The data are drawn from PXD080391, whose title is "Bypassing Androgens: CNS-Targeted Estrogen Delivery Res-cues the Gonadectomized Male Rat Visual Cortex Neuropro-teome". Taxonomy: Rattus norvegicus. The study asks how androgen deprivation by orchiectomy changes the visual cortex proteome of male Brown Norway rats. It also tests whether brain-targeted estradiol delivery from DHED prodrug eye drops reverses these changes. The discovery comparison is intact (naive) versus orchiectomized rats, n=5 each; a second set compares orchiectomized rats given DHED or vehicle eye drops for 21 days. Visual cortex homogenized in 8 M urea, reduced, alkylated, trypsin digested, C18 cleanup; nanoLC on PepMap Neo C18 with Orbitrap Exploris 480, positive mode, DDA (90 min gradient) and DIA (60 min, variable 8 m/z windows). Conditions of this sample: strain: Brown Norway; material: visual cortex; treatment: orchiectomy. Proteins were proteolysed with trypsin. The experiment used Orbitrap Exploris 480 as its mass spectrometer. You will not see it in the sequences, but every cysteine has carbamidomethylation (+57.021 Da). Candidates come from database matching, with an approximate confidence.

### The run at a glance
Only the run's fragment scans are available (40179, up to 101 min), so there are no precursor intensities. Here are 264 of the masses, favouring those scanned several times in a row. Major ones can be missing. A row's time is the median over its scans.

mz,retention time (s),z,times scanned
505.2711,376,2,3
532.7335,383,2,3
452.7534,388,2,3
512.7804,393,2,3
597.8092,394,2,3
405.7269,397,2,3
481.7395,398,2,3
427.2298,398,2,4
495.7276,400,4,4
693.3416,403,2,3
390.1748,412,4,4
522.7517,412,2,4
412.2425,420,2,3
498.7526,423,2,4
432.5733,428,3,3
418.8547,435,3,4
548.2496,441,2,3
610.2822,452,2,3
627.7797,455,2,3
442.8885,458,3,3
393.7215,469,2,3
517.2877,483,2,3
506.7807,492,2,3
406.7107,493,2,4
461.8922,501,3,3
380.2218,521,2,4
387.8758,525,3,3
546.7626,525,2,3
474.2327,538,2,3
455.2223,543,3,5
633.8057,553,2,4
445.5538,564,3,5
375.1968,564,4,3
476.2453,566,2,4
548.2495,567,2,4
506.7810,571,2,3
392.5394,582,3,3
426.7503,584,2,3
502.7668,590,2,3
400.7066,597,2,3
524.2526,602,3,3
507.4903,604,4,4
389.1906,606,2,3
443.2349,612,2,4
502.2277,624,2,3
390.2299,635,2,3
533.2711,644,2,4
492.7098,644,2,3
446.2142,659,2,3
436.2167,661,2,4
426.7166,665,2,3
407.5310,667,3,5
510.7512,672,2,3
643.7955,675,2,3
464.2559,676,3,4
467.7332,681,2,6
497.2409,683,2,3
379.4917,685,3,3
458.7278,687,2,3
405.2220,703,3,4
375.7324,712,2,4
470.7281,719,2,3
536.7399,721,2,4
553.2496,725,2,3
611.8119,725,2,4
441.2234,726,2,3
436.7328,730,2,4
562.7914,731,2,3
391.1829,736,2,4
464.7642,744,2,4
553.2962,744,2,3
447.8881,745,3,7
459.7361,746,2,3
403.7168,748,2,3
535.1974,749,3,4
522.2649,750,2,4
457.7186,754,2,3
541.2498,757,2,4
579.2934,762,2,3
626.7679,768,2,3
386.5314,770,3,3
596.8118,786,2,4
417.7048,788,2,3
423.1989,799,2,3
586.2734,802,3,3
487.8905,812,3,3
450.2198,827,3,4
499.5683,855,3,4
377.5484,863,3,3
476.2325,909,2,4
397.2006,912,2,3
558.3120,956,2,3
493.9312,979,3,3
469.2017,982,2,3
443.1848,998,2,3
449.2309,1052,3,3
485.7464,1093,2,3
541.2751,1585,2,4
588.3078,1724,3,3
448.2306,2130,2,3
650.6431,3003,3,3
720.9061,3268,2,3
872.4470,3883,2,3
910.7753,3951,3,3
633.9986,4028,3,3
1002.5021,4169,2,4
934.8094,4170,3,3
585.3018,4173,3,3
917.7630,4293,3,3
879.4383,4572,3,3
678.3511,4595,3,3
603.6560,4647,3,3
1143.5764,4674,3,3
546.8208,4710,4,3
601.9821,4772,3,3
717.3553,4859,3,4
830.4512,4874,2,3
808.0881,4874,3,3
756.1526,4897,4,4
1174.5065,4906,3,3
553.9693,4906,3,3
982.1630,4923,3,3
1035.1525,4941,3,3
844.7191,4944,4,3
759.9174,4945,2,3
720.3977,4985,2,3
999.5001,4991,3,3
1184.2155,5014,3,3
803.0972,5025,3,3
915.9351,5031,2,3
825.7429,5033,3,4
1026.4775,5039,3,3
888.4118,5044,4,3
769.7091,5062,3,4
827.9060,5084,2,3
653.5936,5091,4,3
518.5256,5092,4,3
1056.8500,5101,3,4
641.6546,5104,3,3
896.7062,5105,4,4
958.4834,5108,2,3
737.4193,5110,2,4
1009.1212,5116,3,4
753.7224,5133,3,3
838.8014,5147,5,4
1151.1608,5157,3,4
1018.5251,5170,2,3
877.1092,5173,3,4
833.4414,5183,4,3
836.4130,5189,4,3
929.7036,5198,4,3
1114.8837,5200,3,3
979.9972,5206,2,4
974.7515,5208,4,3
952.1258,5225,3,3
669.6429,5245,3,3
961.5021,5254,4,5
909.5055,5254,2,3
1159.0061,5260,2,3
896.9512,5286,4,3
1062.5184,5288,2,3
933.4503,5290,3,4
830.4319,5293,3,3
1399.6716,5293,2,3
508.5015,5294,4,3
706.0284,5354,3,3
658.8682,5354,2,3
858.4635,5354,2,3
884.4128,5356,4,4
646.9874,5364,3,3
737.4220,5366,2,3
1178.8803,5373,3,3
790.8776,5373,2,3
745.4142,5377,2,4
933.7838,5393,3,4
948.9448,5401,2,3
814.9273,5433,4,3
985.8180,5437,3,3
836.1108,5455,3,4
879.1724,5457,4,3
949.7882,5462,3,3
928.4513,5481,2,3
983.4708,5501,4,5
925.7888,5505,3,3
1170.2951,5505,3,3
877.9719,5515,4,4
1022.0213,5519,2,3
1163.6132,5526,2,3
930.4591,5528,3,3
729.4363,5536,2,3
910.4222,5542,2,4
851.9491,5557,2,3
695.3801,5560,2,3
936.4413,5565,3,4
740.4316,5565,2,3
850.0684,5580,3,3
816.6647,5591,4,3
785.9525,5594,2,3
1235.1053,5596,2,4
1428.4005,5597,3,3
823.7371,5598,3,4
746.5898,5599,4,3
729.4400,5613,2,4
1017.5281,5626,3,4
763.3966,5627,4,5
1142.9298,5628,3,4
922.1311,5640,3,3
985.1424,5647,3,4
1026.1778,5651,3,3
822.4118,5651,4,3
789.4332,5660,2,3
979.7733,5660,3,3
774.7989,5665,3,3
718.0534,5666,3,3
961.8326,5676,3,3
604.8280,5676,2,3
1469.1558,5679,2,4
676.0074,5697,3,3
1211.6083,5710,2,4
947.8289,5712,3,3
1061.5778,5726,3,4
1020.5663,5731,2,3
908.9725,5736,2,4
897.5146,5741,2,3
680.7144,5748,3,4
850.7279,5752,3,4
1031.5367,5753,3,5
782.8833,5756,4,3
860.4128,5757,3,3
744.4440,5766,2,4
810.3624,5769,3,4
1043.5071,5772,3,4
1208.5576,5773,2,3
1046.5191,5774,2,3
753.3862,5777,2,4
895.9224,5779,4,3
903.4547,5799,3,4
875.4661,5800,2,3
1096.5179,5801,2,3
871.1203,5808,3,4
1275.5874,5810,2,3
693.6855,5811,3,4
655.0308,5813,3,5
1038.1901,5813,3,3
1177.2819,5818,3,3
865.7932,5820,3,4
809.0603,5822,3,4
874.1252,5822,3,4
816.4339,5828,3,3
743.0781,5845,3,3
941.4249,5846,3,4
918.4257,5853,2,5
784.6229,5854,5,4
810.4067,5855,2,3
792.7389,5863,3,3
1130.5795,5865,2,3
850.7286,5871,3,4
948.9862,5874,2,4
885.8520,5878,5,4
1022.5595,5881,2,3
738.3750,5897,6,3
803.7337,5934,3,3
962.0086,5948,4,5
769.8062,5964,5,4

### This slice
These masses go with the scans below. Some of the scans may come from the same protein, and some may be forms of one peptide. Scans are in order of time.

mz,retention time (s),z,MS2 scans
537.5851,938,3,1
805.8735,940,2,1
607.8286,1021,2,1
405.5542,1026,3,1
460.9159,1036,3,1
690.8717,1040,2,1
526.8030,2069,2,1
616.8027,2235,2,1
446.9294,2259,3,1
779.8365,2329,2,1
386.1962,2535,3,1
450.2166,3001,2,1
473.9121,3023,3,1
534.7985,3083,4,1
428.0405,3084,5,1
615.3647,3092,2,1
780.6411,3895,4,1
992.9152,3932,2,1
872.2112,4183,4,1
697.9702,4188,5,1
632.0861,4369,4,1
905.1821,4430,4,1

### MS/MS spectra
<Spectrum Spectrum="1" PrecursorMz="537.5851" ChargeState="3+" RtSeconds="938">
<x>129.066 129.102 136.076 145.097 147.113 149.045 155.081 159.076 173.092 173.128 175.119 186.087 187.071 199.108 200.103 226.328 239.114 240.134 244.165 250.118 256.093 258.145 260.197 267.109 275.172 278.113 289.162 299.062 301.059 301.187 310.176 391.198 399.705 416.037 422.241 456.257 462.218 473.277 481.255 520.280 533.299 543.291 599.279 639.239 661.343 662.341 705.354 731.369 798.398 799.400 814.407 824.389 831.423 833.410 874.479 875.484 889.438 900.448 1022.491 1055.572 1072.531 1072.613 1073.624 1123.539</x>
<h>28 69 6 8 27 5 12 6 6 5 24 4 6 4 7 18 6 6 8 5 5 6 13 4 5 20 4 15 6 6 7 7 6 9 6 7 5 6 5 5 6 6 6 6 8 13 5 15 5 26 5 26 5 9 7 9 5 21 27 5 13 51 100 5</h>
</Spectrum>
Peak identities: 147.113 y1; 462.218 y4; 599.279 y5; 824.389 y7; 1022.491 y9; 1123.539 y10; 129.066 b2; 200.103 b3; 129.102 y1-H2O; 258.145 y2-H2O; 239.114 b4-H2O
Likeliest peptide: GAAGGSSTPTPQHGEEK (very strong, 99%)
Source protein: a variant or close relative of Leucine zipper putative tumor suppressor 3 (Lzts3, Q8K1Q4)
Probably mixed in: ADSASTSPSPR (2+), giving 175.119 y1; 187.071 b2; 456.257 y4; 543.291 y5; 731.369 y7; 889.438 y9

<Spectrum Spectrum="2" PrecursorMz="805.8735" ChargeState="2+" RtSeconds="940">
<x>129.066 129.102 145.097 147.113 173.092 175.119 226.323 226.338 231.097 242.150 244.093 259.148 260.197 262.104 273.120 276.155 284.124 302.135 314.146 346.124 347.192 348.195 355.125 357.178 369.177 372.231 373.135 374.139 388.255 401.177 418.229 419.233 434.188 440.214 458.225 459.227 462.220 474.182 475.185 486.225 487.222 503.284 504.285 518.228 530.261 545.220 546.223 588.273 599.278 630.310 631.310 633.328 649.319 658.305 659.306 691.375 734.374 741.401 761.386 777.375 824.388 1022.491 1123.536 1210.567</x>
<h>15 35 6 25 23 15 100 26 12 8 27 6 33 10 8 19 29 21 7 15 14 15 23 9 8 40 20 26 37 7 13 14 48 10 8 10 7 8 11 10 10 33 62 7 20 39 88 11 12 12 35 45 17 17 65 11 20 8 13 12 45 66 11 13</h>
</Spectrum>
The same neutral mass as scan 1, at another charge and at about the same time. The peaks in common include that scan's b2, y1, y4, y5, y7, y9 and y10.
Peak identities: 147.113 y1; 276.155 y2; 462.220 y4; 599.278 y5; 824.388 y7; 1022.491 y9; 1123.536 y10; 1210.567 y11; 129.066 b2; 314.146 b5; 401.177 b6; 129.102 y1-H2O; 273.120 internal AGGS
Likeliest peptide: GAAGGSSTPTPQHGEEK (very strong, 99%)
Source protein: a variant or close relative of Leucine zipper putative tumor suppressor 3 (Lzts3, Q8K1Q4)

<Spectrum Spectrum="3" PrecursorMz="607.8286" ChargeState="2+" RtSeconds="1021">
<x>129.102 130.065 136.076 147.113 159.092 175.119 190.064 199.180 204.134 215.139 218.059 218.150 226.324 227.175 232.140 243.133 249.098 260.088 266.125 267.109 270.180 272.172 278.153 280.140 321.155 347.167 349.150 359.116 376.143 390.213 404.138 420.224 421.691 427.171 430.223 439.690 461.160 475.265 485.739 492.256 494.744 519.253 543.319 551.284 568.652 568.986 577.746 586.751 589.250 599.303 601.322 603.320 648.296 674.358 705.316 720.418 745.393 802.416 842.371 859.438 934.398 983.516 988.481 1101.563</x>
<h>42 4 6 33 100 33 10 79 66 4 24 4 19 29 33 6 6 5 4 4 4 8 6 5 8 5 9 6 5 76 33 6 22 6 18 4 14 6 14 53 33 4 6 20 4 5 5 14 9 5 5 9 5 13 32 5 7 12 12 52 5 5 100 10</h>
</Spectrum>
Peak identities: 175.119 y1; 232.140 y2; 347.167 y3; 475.265 y4; 603.320 y5; 674.358 y6; 745.393 y7; 802.416 y8; 859.438 y9; 430.223 y9^2; 988.481 y10; 494.744 y10^2; 1101.563 y11; 551.284 y11^2; 227.175 b2; 983.516 b10; 492.256 b10^2; 485.739 y10-H2O^2; 199.180 a2; 215.139 internal IE-CO; 243.133 internal IE
Likeliest peptide: IIEGGAAQKDGR (very strong, 99%)
Source protein: Disks large homolog 3 (Dlg3, Q62936)

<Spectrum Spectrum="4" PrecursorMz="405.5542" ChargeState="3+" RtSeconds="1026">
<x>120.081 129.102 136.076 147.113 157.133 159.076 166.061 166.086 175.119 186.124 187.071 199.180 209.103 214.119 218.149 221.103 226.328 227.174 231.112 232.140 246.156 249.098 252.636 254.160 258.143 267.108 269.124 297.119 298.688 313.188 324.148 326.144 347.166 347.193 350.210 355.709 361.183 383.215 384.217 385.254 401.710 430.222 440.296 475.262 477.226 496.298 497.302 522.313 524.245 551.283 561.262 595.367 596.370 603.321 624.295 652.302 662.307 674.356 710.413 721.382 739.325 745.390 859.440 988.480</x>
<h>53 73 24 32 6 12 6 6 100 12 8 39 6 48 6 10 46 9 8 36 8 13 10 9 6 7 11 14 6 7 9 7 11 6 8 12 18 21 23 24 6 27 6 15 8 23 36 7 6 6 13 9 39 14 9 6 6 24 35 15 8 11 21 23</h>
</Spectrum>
The same neutral mass as scan 3, in a different charge state and at about the same time. Shared peaks include scan 3's y4, y5, y6, y7, y9, y9^2, y10 and y11^2.
Peak identities: 175.119 y1; 232.140 y2; 347.166 y3; 475.262 y4; 603.321 y5; 674.356 y6; 745.390 y7; 401.710 y8^2; 859.440 y9; 430.222 y9^2; 988.480 y10; 551.283 y11^2; 227.174 b2; 199.180 a2
Likeliest peptide: IIEGGAAQKDGR (very strong, 99%)
Source protein: Disks large homolog 3 (Dlg3, Q62936)
Probably mixed in: VNVIHAR (2+), giving 214.119 b2; 246.156 y2; 313.188 b3; 383.215 y3; 496.298 y4; 595.367 y5

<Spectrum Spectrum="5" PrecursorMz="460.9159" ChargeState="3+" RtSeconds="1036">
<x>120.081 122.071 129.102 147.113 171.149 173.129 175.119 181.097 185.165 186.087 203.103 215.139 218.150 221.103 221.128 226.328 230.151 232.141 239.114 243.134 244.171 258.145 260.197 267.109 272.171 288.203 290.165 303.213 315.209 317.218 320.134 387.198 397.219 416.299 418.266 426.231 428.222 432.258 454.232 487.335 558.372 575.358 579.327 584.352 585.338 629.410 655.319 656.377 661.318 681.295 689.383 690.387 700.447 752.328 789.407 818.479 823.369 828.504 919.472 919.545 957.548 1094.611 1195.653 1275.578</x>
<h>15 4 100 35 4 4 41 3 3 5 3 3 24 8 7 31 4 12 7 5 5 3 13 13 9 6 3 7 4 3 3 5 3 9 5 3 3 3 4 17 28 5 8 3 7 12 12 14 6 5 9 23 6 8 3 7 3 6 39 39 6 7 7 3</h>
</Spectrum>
Peak identities: 175.119 y1; 303.213 y2; 416.299 y3; 487.335 y4; 244.171 y4^2; 558.372 y5; 629.410 y6; 315.209 y6^2; 700.447 y7; 828.504 y8; 957.548 y9; 1094.611 y10; 1195.653 y11; 186.087 b2; 681.295 b6; 752.328 b7; 823.369 b8
Likeliest peptide: NATHEQAAAALKR (very strong, 99%)
Source protein: Disks large homolog 3 (Dlg3, Q62936)

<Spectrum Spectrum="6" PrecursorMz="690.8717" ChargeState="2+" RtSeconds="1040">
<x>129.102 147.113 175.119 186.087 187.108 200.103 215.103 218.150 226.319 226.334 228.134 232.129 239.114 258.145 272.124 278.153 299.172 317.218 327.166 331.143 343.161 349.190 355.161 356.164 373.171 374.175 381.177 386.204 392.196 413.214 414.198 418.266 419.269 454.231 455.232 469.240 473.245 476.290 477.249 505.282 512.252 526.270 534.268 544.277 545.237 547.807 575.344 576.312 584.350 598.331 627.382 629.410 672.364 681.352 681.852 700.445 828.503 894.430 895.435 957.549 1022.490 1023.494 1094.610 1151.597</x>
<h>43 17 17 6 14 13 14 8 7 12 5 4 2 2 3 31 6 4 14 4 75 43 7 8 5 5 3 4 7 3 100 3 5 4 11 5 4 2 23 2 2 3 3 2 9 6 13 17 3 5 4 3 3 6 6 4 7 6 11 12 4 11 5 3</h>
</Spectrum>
Same neutral mass as scan 5, in a different charge state and at about the same time. The peaks in common include that scan's b2, y1, y6, y7, y8, y9 and y10.
Peak identities: 175.119 y1; 629.410 y6; 700.445 y7; 828.503 y8; 957.549 y9; 1094.610 y10; 547.807 y10^2; 598.331 y11^2; 186.087 b2
Likeliest peptide: NATHEQAAAALKR (strong, 90%)
Source protein: Disks large homolog 3 (Dlg3, Q62936)

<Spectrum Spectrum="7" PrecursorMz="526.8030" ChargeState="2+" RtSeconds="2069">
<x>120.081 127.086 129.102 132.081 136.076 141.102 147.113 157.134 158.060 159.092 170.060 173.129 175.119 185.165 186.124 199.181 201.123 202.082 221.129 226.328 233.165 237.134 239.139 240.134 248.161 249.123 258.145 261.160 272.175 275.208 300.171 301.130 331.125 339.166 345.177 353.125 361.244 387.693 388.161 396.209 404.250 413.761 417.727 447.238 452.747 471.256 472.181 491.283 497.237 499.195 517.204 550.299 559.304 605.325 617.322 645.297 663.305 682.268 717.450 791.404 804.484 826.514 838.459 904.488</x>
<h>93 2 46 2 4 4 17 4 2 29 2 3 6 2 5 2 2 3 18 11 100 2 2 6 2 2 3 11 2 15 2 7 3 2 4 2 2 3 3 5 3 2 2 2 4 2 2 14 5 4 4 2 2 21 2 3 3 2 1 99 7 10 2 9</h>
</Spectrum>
Peak identities: 147.113 y1; 248.161 y2; 361.244 y3; 717.450 y6; 804.484 y7; 249.123 b2; 129.102 y1-H2O; 221.129 a2; 120.081 immonium F
Likeliest peptide: TFSKDILTK (very strong, 99%)
Source protein: Prenylcysteine oxidase 1 (Pcyox1, Q99ML5)

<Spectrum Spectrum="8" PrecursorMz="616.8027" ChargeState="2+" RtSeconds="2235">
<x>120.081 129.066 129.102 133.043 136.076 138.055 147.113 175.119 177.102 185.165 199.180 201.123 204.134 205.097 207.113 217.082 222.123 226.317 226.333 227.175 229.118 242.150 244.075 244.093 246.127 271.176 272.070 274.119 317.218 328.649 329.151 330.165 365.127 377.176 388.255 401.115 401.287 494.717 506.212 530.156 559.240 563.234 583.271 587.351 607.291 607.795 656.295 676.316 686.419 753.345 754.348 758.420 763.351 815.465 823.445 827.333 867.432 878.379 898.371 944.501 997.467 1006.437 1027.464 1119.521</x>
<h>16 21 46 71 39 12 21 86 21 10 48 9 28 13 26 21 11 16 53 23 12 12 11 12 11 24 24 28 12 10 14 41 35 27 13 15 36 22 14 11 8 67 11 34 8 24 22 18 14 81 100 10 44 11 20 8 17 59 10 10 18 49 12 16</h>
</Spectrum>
Peak identities: 147.113 y1; 204.134 y2; 317.218 y3; 388.255 y4; 587.351 y6; 686.419 y7; 815.465 y8; 944.501 y9; 129.102 y1-H2O; 272.070 b2-NH3; 401.115 b3-NH3; 530.156 b4-NH3; 827.333 b7-H2O; 898.371 b8-H2O; 607.795 parent-H2O^2; 133.043 immonium C(cam)
Likeliest peptide: QCEEVAQALGK (strong, 90%)
Source protein: Galactokinase (Galk1, A0A8I6ARU6)
Probably mixed in: GFCLPPHCSR (2+), giving 175.119 y1; 205.097 b2; 365.127 b3; 559.240 y4; 656.295 y5; 753.345 y6

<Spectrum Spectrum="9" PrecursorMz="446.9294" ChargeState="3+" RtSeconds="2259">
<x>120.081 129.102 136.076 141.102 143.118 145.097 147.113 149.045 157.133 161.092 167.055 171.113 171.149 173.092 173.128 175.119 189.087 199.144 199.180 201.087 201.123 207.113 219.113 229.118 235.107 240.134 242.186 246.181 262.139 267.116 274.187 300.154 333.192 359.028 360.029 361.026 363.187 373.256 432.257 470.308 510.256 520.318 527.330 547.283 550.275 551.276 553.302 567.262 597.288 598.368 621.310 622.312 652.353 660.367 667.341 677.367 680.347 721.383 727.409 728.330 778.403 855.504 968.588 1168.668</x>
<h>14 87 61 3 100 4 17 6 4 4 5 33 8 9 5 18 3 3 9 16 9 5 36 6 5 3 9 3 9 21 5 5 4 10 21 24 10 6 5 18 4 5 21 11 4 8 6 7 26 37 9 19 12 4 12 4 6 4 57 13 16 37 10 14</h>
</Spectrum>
Peak identities: 175.119 y1; 274.187 y2; 373.256 y3; 470.308 y4; 527.330 y5; 598.368 y6; 727.409 y7; 855.504 y8; 968.588 y9; 520.318 y10^2; 1168.668 y11; 171.113 b2; 300.154 b3; 143.118 a2
Likeliest peptide: AVEALKEAGPVVR (very strong, 99%)
Source protein: Disks large homolog 3 (Dlg3, Q62936)
Probably mixed in: YMSFTDK (2+), giving 147.113 y1; 262.139 y2; 363.187 y3; 510.256 y4; 597.288 y5; 728.330 y6

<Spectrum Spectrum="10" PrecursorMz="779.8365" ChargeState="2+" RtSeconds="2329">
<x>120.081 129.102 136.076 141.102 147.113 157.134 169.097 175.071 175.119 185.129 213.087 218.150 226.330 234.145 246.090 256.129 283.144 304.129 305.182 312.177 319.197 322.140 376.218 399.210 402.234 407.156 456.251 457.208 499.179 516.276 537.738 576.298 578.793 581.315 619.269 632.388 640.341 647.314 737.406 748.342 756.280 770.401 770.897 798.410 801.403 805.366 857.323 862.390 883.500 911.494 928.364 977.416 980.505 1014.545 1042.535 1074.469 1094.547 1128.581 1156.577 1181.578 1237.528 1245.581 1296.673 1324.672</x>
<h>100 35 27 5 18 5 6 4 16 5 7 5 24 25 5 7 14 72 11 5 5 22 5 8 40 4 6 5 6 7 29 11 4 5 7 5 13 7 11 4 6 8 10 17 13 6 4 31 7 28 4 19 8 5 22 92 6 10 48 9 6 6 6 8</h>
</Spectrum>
Peak identities: 147.113 y1; 218.150 y2; 319.197 y3; 576.298 y5; 748.342 y7; 805.366 y8; 862.390 y9; 977.416 y10; 1074.469 y11; 537.738 y11^2; 1237.528 y12; 619.269 y12^2; 175.071 b2; 322.140 b3; 129.102 y1-H2O; 304.129 b3-H2O; 213.087 internal PD; 499.179 internal PDGGGD; 120.081 immonium F; 136.076 immonium Y
Likeliest peptide: SSFYPDGGGDQETAK (very strong, 99%)
Source protein: Mitochondrial fission regulator (Q7TP73)
Probably mixed in: RPISADSAIMNPASK (2+), giving 234.145 y2; 305.182 y3; 402.234 y4; 516.276 y5; 640.341 b6; 647.314 y6; 798.410 b8; 911.494 b9; 1042.535 b10; 1156.577 b11; 1324.672 b13

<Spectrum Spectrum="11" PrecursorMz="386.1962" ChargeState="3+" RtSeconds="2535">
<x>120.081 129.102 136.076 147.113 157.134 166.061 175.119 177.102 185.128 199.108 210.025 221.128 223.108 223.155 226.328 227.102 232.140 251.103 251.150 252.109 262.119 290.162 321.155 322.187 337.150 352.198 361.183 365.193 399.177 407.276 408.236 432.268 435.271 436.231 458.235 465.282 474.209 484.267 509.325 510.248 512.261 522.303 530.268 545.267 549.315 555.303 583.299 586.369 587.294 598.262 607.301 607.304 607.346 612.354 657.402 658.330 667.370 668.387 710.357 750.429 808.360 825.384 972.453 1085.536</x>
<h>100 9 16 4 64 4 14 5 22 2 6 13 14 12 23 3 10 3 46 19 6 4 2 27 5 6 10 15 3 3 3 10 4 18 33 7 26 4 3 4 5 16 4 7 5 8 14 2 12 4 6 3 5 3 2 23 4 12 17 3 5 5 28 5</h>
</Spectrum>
Peak identities: 175.119 y1; 432.268 y3; 710.357 y5; 825.384 y6; 972.453 y7; 1085.536 y8; 185.128 b2; 530.268 y4-NH3; 808.360 y6-NH3; 157.134 a2; 120.081 immonium F; 136.076 immonium Y
Likeliest peptide: ALFDYDRTR (very strong, 99%)
Source protein: Disks large homolog 3 (Dlg3, Q62936)

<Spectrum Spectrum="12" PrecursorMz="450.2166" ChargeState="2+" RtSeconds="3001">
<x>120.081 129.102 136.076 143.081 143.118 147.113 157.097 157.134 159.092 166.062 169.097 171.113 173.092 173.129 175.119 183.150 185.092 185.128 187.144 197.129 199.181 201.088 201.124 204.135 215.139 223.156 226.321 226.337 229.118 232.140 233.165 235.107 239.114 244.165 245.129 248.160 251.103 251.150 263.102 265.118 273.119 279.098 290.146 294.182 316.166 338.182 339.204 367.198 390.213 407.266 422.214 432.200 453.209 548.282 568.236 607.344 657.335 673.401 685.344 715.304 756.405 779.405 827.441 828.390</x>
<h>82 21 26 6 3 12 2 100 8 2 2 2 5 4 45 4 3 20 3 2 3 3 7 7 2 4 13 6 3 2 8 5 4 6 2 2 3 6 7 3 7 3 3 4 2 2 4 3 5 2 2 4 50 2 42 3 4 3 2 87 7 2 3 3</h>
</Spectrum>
Relative to scan 11, the neutral mass is about 257.15 Da lighter. Shared peaks include that scan's b2 and y1. Moved by the same mass: that scan's y5 to 453.209 (y3 here), y6 to 568.236 (y4 here), y7 to 715.304 (y5 here), y8 to 828.390 (y6 here).
Peak identities: 175.119 y1; 290.146 y2; 453.209 y3; 568.236 y4; 715.304 y5; 828.390 y6; 185.128 b2; 273.119 y2-NH3; 157.134 a2; 235.107 internal FD-CO; 251.103 internal DY-CO; 263.102 internal FD; 279.098 internal DY; 120.081 immonium F; 136.076 immonium Y
Likeliest peptide: ALFDYDR (very strong, 99%)
Source protein: Disks large homolog 3 (Dlg3, Q62936)

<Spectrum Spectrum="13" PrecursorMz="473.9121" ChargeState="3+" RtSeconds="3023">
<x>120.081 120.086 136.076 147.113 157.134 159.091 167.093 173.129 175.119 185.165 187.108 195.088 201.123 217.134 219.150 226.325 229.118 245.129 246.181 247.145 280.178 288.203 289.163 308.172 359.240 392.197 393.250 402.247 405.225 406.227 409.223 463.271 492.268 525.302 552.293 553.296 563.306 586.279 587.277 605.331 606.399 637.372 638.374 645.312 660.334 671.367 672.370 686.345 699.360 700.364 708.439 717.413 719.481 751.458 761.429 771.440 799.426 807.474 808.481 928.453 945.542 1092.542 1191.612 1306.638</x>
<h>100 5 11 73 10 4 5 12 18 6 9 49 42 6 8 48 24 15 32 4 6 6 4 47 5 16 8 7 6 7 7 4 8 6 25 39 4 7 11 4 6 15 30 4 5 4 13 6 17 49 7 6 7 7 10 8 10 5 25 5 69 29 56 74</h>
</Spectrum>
Peak identities: 175.119 y1; 289.163 y3; 402.247 y4; 660.334 y6; 1092.542 y9; 1191.612 y10; 1306.638 y11; 229.118 b2; 928.453 y8-NH3; 645.312 y11-NH3^2; 201.123 a2; 120.081 immonium F
Likeliest peptide: IDVFEREEIGGR (very strong, 99%)
Source protein: Prenylcysteine oxidase 1 (Pcyox1, Q99ML5)
Probably mixed in: HGIPFFVK (2+), giving 147.113 y1; 195.088 b2; 246.181 y2; 308.172 b3; 393.250 y3; 405.225 b4; 552.293 b5; 637.372 y5; 699.360 b6; 807.474 y7

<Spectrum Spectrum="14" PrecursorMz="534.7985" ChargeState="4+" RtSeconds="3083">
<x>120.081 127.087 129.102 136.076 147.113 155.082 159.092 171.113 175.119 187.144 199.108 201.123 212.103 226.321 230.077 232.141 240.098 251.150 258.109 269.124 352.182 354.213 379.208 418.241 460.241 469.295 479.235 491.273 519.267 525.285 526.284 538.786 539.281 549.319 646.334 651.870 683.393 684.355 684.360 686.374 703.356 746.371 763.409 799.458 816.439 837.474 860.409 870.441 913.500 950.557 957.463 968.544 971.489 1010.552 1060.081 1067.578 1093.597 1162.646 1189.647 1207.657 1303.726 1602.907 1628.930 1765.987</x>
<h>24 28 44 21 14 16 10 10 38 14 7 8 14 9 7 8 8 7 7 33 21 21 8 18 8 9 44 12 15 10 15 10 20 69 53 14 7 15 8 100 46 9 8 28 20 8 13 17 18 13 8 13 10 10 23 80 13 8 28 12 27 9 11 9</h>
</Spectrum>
Peak identities: 175.119 y1; 418.241 y3; 646.334 y5; 703.356 y6; 352.182 y6^2; 816.439 y7; 1628.930 y14; 1765.987 y15; 258.109 b2; 1207.657 b10; 240.098 b2-H2O; 538.786 b9-H2O^2; 539.281 b9-NH3^2; 1189.647 b10-H2O; 1303.726 b11-NH3; 651.870 b11-H2O^2; 136.076 immonium Y
Likeliest peptide: QEIHYARPVIILGPMKDR (very strong, 99%)
Source protein: Disks large homolog 3 (Dlg3, Q62936)

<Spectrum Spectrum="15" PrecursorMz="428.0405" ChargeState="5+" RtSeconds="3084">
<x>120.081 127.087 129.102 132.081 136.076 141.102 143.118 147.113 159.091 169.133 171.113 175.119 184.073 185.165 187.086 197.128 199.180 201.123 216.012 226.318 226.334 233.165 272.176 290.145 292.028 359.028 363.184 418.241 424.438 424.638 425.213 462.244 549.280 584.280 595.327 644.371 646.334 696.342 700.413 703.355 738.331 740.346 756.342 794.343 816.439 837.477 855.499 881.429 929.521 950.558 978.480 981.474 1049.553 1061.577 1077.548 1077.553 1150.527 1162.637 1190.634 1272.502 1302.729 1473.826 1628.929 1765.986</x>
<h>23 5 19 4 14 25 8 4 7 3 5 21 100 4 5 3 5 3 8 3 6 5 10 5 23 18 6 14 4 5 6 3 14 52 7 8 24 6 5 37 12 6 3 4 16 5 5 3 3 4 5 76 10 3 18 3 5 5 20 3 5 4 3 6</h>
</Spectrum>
The same neutral mass as scan 14, at another charge and at about the same time. Shared peaks include scan 14's y1, y3, y5, y6, y7, y14 and y15.
Peak identities: 175.119 y1; 290.145 y2; 418.241 y3; 549.280 y4; 646.334 y5; 703.355 y6; 816.439 y7; 929.521 y8; 1628.929 y14; 1765.986 y15; 881.429 b7-NH3; 978.480 b8-NH3; 1077.548 b9-NH3; 1190.634 b10-NH3; 595.327 b10-H2O^2; 1302.729 b11-H2O; 1473.826 b13-NH3; 424.438 parent-H2O^5; 424.638 parent-NH3^5; 136.076 immonium Y
Likeliest peptide: QEIHYARPVIILGPMKDR (very strong, 99%)
Source protein: Disks large homolog 3 (Dlg3, Q62936)

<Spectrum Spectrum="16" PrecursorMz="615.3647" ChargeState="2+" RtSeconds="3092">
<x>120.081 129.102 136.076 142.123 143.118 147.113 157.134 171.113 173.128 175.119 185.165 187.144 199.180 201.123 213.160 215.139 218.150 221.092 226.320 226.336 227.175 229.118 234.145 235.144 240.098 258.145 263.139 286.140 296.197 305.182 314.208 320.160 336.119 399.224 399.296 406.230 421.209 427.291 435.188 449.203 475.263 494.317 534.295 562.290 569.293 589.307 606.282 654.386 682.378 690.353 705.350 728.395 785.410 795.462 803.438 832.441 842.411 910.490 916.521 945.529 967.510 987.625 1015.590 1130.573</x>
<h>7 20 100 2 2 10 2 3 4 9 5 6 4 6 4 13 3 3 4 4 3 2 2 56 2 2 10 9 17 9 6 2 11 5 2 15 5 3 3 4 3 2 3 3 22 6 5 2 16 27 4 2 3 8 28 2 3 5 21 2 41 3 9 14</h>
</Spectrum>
Peak identities: 175.119 y1; 475.263 y4; 589.307 y5; 690.353 y6; 803.438 y7; 916.521 y8; 1015.590 y9; 215.139 b2; 314.208 b3; 427.291 b4; 296.197 b3-H2O; 187.144 a2; 399.296 a4
Likeliest peptide: LTVLITNSNVR (very strong, 99%)
Source protein: Galactokinase (Galk1, A0A8I6ARU6)
Probably mixed in: VYGDIIYTSAK (2+), giving 147.113 y1; 218.150 y2; 263.139 b2; 305.182 y3; 320.160 b3; 406.230 y4; 435.188 b4; 569.293 y5; 682.378 y6; 795.462 y7; 910.490 y8; 967.510 y9; 1130.573 y10

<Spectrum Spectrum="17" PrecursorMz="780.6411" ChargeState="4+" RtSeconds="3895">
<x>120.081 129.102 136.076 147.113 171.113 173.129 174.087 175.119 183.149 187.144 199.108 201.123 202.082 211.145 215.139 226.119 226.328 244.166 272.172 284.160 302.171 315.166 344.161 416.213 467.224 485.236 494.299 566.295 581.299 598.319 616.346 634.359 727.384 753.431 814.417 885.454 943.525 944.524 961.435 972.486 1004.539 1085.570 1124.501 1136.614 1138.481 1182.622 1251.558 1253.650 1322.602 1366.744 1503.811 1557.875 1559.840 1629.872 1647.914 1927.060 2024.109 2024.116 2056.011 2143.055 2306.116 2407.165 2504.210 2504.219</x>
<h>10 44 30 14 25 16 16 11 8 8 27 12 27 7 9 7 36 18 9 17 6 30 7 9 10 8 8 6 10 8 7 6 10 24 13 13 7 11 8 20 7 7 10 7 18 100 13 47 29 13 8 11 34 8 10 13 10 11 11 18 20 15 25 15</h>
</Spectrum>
Peak identities: 175.119 y1; 727.384 y6; 885.454 y8; 972.486 y9; 1085.570 y10; 1182.622 y11; 1253.650 y12; 1366.744 y13; 1503.811 y14; 2056.011 y19; 2143.055 y20; 2407.165 y22; 2504.219 y23; 202.082 b2; 315.166 b3; 416.213 b4; 2306.116 b22; 485.236 b5-H2O; 598.319 b6-H2O; 174.087 a2; 171.113 internal PT-CO; 173.129 internal SL-CO; 183.149 internal LP-CO; 187.144 internal LT-CO; 199.108 internal PT; 201.123 internal SL; 211.145 internal LP; 215.139 internal LT; 284.160 internal SLT-H2O; 302.171 internal SLT; 136.076 immonium Y
Likeliest peptide: NSLTSLPTYSSSYSQHLAPLSASTSHINR (very strong, 99%)
Source protein: Leucine zipper putative tumor suppressor 3 (Lzts3, Q8K1Q4)

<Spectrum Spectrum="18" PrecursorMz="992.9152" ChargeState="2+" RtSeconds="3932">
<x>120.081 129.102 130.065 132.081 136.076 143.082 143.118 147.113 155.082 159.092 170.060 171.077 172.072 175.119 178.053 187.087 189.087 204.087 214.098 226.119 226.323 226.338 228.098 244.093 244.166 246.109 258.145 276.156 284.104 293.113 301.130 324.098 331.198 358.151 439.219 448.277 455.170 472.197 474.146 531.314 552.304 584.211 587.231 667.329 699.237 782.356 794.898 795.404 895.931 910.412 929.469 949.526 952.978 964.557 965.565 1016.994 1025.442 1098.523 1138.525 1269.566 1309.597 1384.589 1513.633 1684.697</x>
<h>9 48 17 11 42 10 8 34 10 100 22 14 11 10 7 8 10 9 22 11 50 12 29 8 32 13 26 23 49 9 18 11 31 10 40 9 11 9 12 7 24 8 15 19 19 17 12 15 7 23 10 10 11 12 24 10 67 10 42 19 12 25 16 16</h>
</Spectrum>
Peak identities: 147.113 y1; 276.156 y2; 439.219 y3; 552.304 y4; 667.329 y5; 782.356 y6; 910.412 y7; 1025.442 y8; 1138.525 y9; 1269.566 y10; 1384.589 y11; 1513.633 y12; 1684.697 y14; 301.130 b2; 358.151 b3; 472.197 b4; 129.102 y1-H2O; 258.145 y2-H2O; 284.104 b2-NH3; 455.170 b4-NH3; 584.211 b5-NH3; 699.237 b6-NH3; 172.072 internal NG; 244.093 internal NE; 293.113 internal YE; 474.146 internal DQDD; 136.076 immonium Y; 159.092 immonium W
Likeliest peptide: WNGNEDMIDQDDLYEK (very strong, 99%)
Source protein: Prenylcysteine oxidase 1 (Pcyox1, Q99ML5)

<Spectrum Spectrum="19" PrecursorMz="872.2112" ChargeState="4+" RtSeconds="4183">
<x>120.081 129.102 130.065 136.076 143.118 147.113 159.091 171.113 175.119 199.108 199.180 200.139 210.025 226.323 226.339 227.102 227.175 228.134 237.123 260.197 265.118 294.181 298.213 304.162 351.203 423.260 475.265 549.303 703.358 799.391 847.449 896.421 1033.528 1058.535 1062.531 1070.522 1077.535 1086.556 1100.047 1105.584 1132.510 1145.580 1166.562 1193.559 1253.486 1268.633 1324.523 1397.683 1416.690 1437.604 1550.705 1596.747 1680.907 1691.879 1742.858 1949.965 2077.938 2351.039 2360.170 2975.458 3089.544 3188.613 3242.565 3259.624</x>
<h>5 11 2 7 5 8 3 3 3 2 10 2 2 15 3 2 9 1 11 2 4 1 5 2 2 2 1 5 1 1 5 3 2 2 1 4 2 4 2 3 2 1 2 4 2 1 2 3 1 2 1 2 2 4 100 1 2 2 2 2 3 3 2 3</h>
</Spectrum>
Peak identities: 147.113 y1; 260.197 y2; 423.260 y3; 1070.522 y9; 1145.580 y20^2; 2975.458 y26; 3089.544 y27; 3188.613 y28; 3259.624 y29; 227.175 b2; 298.213 b3; 129.102 y1-H2O; 3242.565 y29-NH3; 199.180 a2; 136.076 immonium Y
Likeliest peptide: LLAVNNTNLQDVRHEEAVASLKNTSDMVYLK (strong, 90%)
Source protein: Disks large homolog 3 (Dlg3, Q62936)

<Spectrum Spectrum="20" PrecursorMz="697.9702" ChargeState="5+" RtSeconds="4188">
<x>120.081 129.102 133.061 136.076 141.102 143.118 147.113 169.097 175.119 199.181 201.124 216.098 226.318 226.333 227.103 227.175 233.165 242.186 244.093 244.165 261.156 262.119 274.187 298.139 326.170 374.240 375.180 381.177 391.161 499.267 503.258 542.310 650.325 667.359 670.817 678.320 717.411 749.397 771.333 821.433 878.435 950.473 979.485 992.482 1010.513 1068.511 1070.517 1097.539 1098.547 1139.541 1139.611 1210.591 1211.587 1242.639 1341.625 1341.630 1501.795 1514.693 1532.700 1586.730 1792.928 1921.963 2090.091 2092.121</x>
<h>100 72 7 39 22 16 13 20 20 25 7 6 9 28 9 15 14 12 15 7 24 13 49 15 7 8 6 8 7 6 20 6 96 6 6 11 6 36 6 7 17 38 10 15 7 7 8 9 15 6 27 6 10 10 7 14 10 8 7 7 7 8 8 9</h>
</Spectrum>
Same neutral mass as scan 19, in a different charge state and at about the same time. Shared peaks include scan 19's b2, y1 and y9.
Peak identities: 147.113 y1; 1070.517 y9; 992.482 y26^3; 227.175 b2; 129.102 y1-H2O; 242.186 y2-H2O; 950.473 b17-H2O^2; 199.181 a2; 136.076 immonium Y
Likeliest peptide: LLAVNNTNLQDVRHEEAVASLKNTSDMVYLK (weak, 60%)
Source protein: Disks large homolog 3 (Dlg3, Q62936), if the peptide is right

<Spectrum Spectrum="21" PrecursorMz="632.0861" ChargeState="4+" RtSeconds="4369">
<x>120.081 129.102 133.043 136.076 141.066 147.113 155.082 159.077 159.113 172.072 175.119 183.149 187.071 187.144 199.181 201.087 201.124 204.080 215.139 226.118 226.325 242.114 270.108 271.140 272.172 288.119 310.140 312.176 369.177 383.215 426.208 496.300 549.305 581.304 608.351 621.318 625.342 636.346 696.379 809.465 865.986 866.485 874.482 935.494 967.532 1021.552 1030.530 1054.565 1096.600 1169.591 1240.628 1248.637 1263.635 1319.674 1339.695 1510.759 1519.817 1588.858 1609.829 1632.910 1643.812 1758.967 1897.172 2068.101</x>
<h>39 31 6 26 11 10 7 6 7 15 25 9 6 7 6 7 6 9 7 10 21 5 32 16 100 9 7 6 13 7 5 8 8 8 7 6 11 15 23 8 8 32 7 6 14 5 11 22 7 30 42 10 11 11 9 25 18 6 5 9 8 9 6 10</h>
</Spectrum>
Peak identities: 175.119 y1; 272.172 y2; 581.304 y5; 187.071 b2; 935.494 b9; 1021.552 b20^2; 1030.530 y10-H2O; 159.077 a2; 270.108 internal DPG; 310.140 internal PPD; 426.208 internal DPGR; 636.346 internal PGRDPL; 120.081 immonium F
Likeliest peptide: ADPGRDPLLAFAPRPAELGPPDPR (strong, 90%)
Source protein: Leucine zipper putative tumor suppressor 3 (Lzts3, Q8K1Q4)

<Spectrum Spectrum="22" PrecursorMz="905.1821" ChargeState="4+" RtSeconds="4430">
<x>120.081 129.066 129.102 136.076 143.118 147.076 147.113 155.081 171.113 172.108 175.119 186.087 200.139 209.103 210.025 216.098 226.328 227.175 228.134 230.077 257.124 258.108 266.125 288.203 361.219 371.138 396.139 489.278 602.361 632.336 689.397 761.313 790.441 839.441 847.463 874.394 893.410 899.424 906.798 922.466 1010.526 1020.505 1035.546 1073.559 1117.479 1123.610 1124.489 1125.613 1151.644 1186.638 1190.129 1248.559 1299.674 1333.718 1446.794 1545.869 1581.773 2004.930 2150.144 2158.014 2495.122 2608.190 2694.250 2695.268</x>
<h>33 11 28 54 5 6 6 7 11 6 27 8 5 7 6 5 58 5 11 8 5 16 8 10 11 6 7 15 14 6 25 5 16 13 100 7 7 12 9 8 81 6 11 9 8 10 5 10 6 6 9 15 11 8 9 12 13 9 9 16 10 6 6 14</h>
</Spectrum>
Peak identities: 175.119 y1; 361.219 y3; 489.278 y4; 602.361 y5; 689.397 y6; 790.441 y7; 847.463 y8; 1010.526 y9; 1123.610 y10; 258.108 b2; 761.313 b6; 874.394 b7; 1117.479 b9; 2004.930 b17; 2495.122 b21; 2608.190 b22; 172.108 y3-H2O^2; 371.138 b3-H2O; 129.066 internal AG; 186.087 internal GQ; 200.139 internal NL-CO; 216.098 internal QS; 228.134 internal NL; 230.077 internal DN; 257.124 internal AGQ; 120.081 immonium F; 136.076 immonium Y
Likeliest peptide: EQMEKDIQDNKFIEAGQFNDNLYGTSIQSVR (strong, 90%)
Source protein: Disks large homolog 3 (Dlg3, Q62936)

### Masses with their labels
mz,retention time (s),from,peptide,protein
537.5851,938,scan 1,GAAGGSSTPTPQHGEEK,a variant or close relative of Lzts3
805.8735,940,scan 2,GAAGGSSTPTPQHGEEK,a variant or close relative of Lzts3
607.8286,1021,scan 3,IIEGGAAQKDGR,Dlg3
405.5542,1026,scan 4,IIEGGAAQKDGR,Dlg3
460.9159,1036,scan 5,NATHEQAAAALKR,Dlg3
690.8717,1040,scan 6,NATHEQAAAALKR,Dlg3
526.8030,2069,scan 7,TFSKDILTK,Pcyox1
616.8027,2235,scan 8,QCEEVAQALGK,Galk1
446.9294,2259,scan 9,AVEALKEAGPVVR,Dlg3
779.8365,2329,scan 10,SSFYPDGGGDQETAK,Mitochondrial fission regulator (Q7TP73)
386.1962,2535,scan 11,ALFDYDRTR,Dlg3
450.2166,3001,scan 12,ALFDYDR,Dlg3
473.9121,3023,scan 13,IDVFEREEIGGR,Pcyox1
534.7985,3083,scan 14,QEIHYARPVIILGPMKDR,Dlg3
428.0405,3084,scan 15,QEIHYARPVIILGPMKDR,Dlg3
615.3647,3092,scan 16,LTVLITNSNVR,Galk1
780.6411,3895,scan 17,NSLTSLPTYSSSYSQHLAPLSASTSHINR,Lzts3
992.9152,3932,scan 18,WNGNEDMIDQDDLYEK,Pcyox1
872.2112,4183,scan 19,LLAVNNTNLQDVRHEEAVASLKNTSDMVYLK,Dlg3
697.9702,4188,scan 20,LLAVNNTNLQDVRHEEAVASLKNTSDMVYLK (uncertain),"Dlg3, if the peptide is right"
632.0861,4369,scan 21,ADPGRDPLLAFAPRPAELGPPDPR,Lzts3
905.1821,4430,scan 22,EQMEKDIQDNKFIEAGQFNDNLYGTSIQSVR,Dlg3

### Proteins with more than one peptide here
- Scans 1, 2, 17 and 21: 3 peptides of Leucine zipper putative tumor suppressor 3 (Lzts3, Q8K1Q4) or of its close relatives.
- Scans 3, 4, 5, 6, 9, 11, 12, 14, 15, 19 and 22: 8 peptides of Disks large homolog 3 (Dlg3, Q62936). These scans cover residues 217-229, 278-289, 296-326, 460-472, 526-534, 654-671 and 712-742 of its 849 residues. Scan 20 may belong here too.
- Scans 7, 13 and 18: 3 peptides of Prenylcysteine oxidase 1 (Pcyox1, Q99ML5). These scans cover residues 63-74, 406-414 and 484-499 of its 504 residues.
- Scans 8 and 16: 2 peptides of Galactokinase (Galk1, A0A8I6ARU6). These scans cover residues 218-228 and 242-252 of its 441 residues.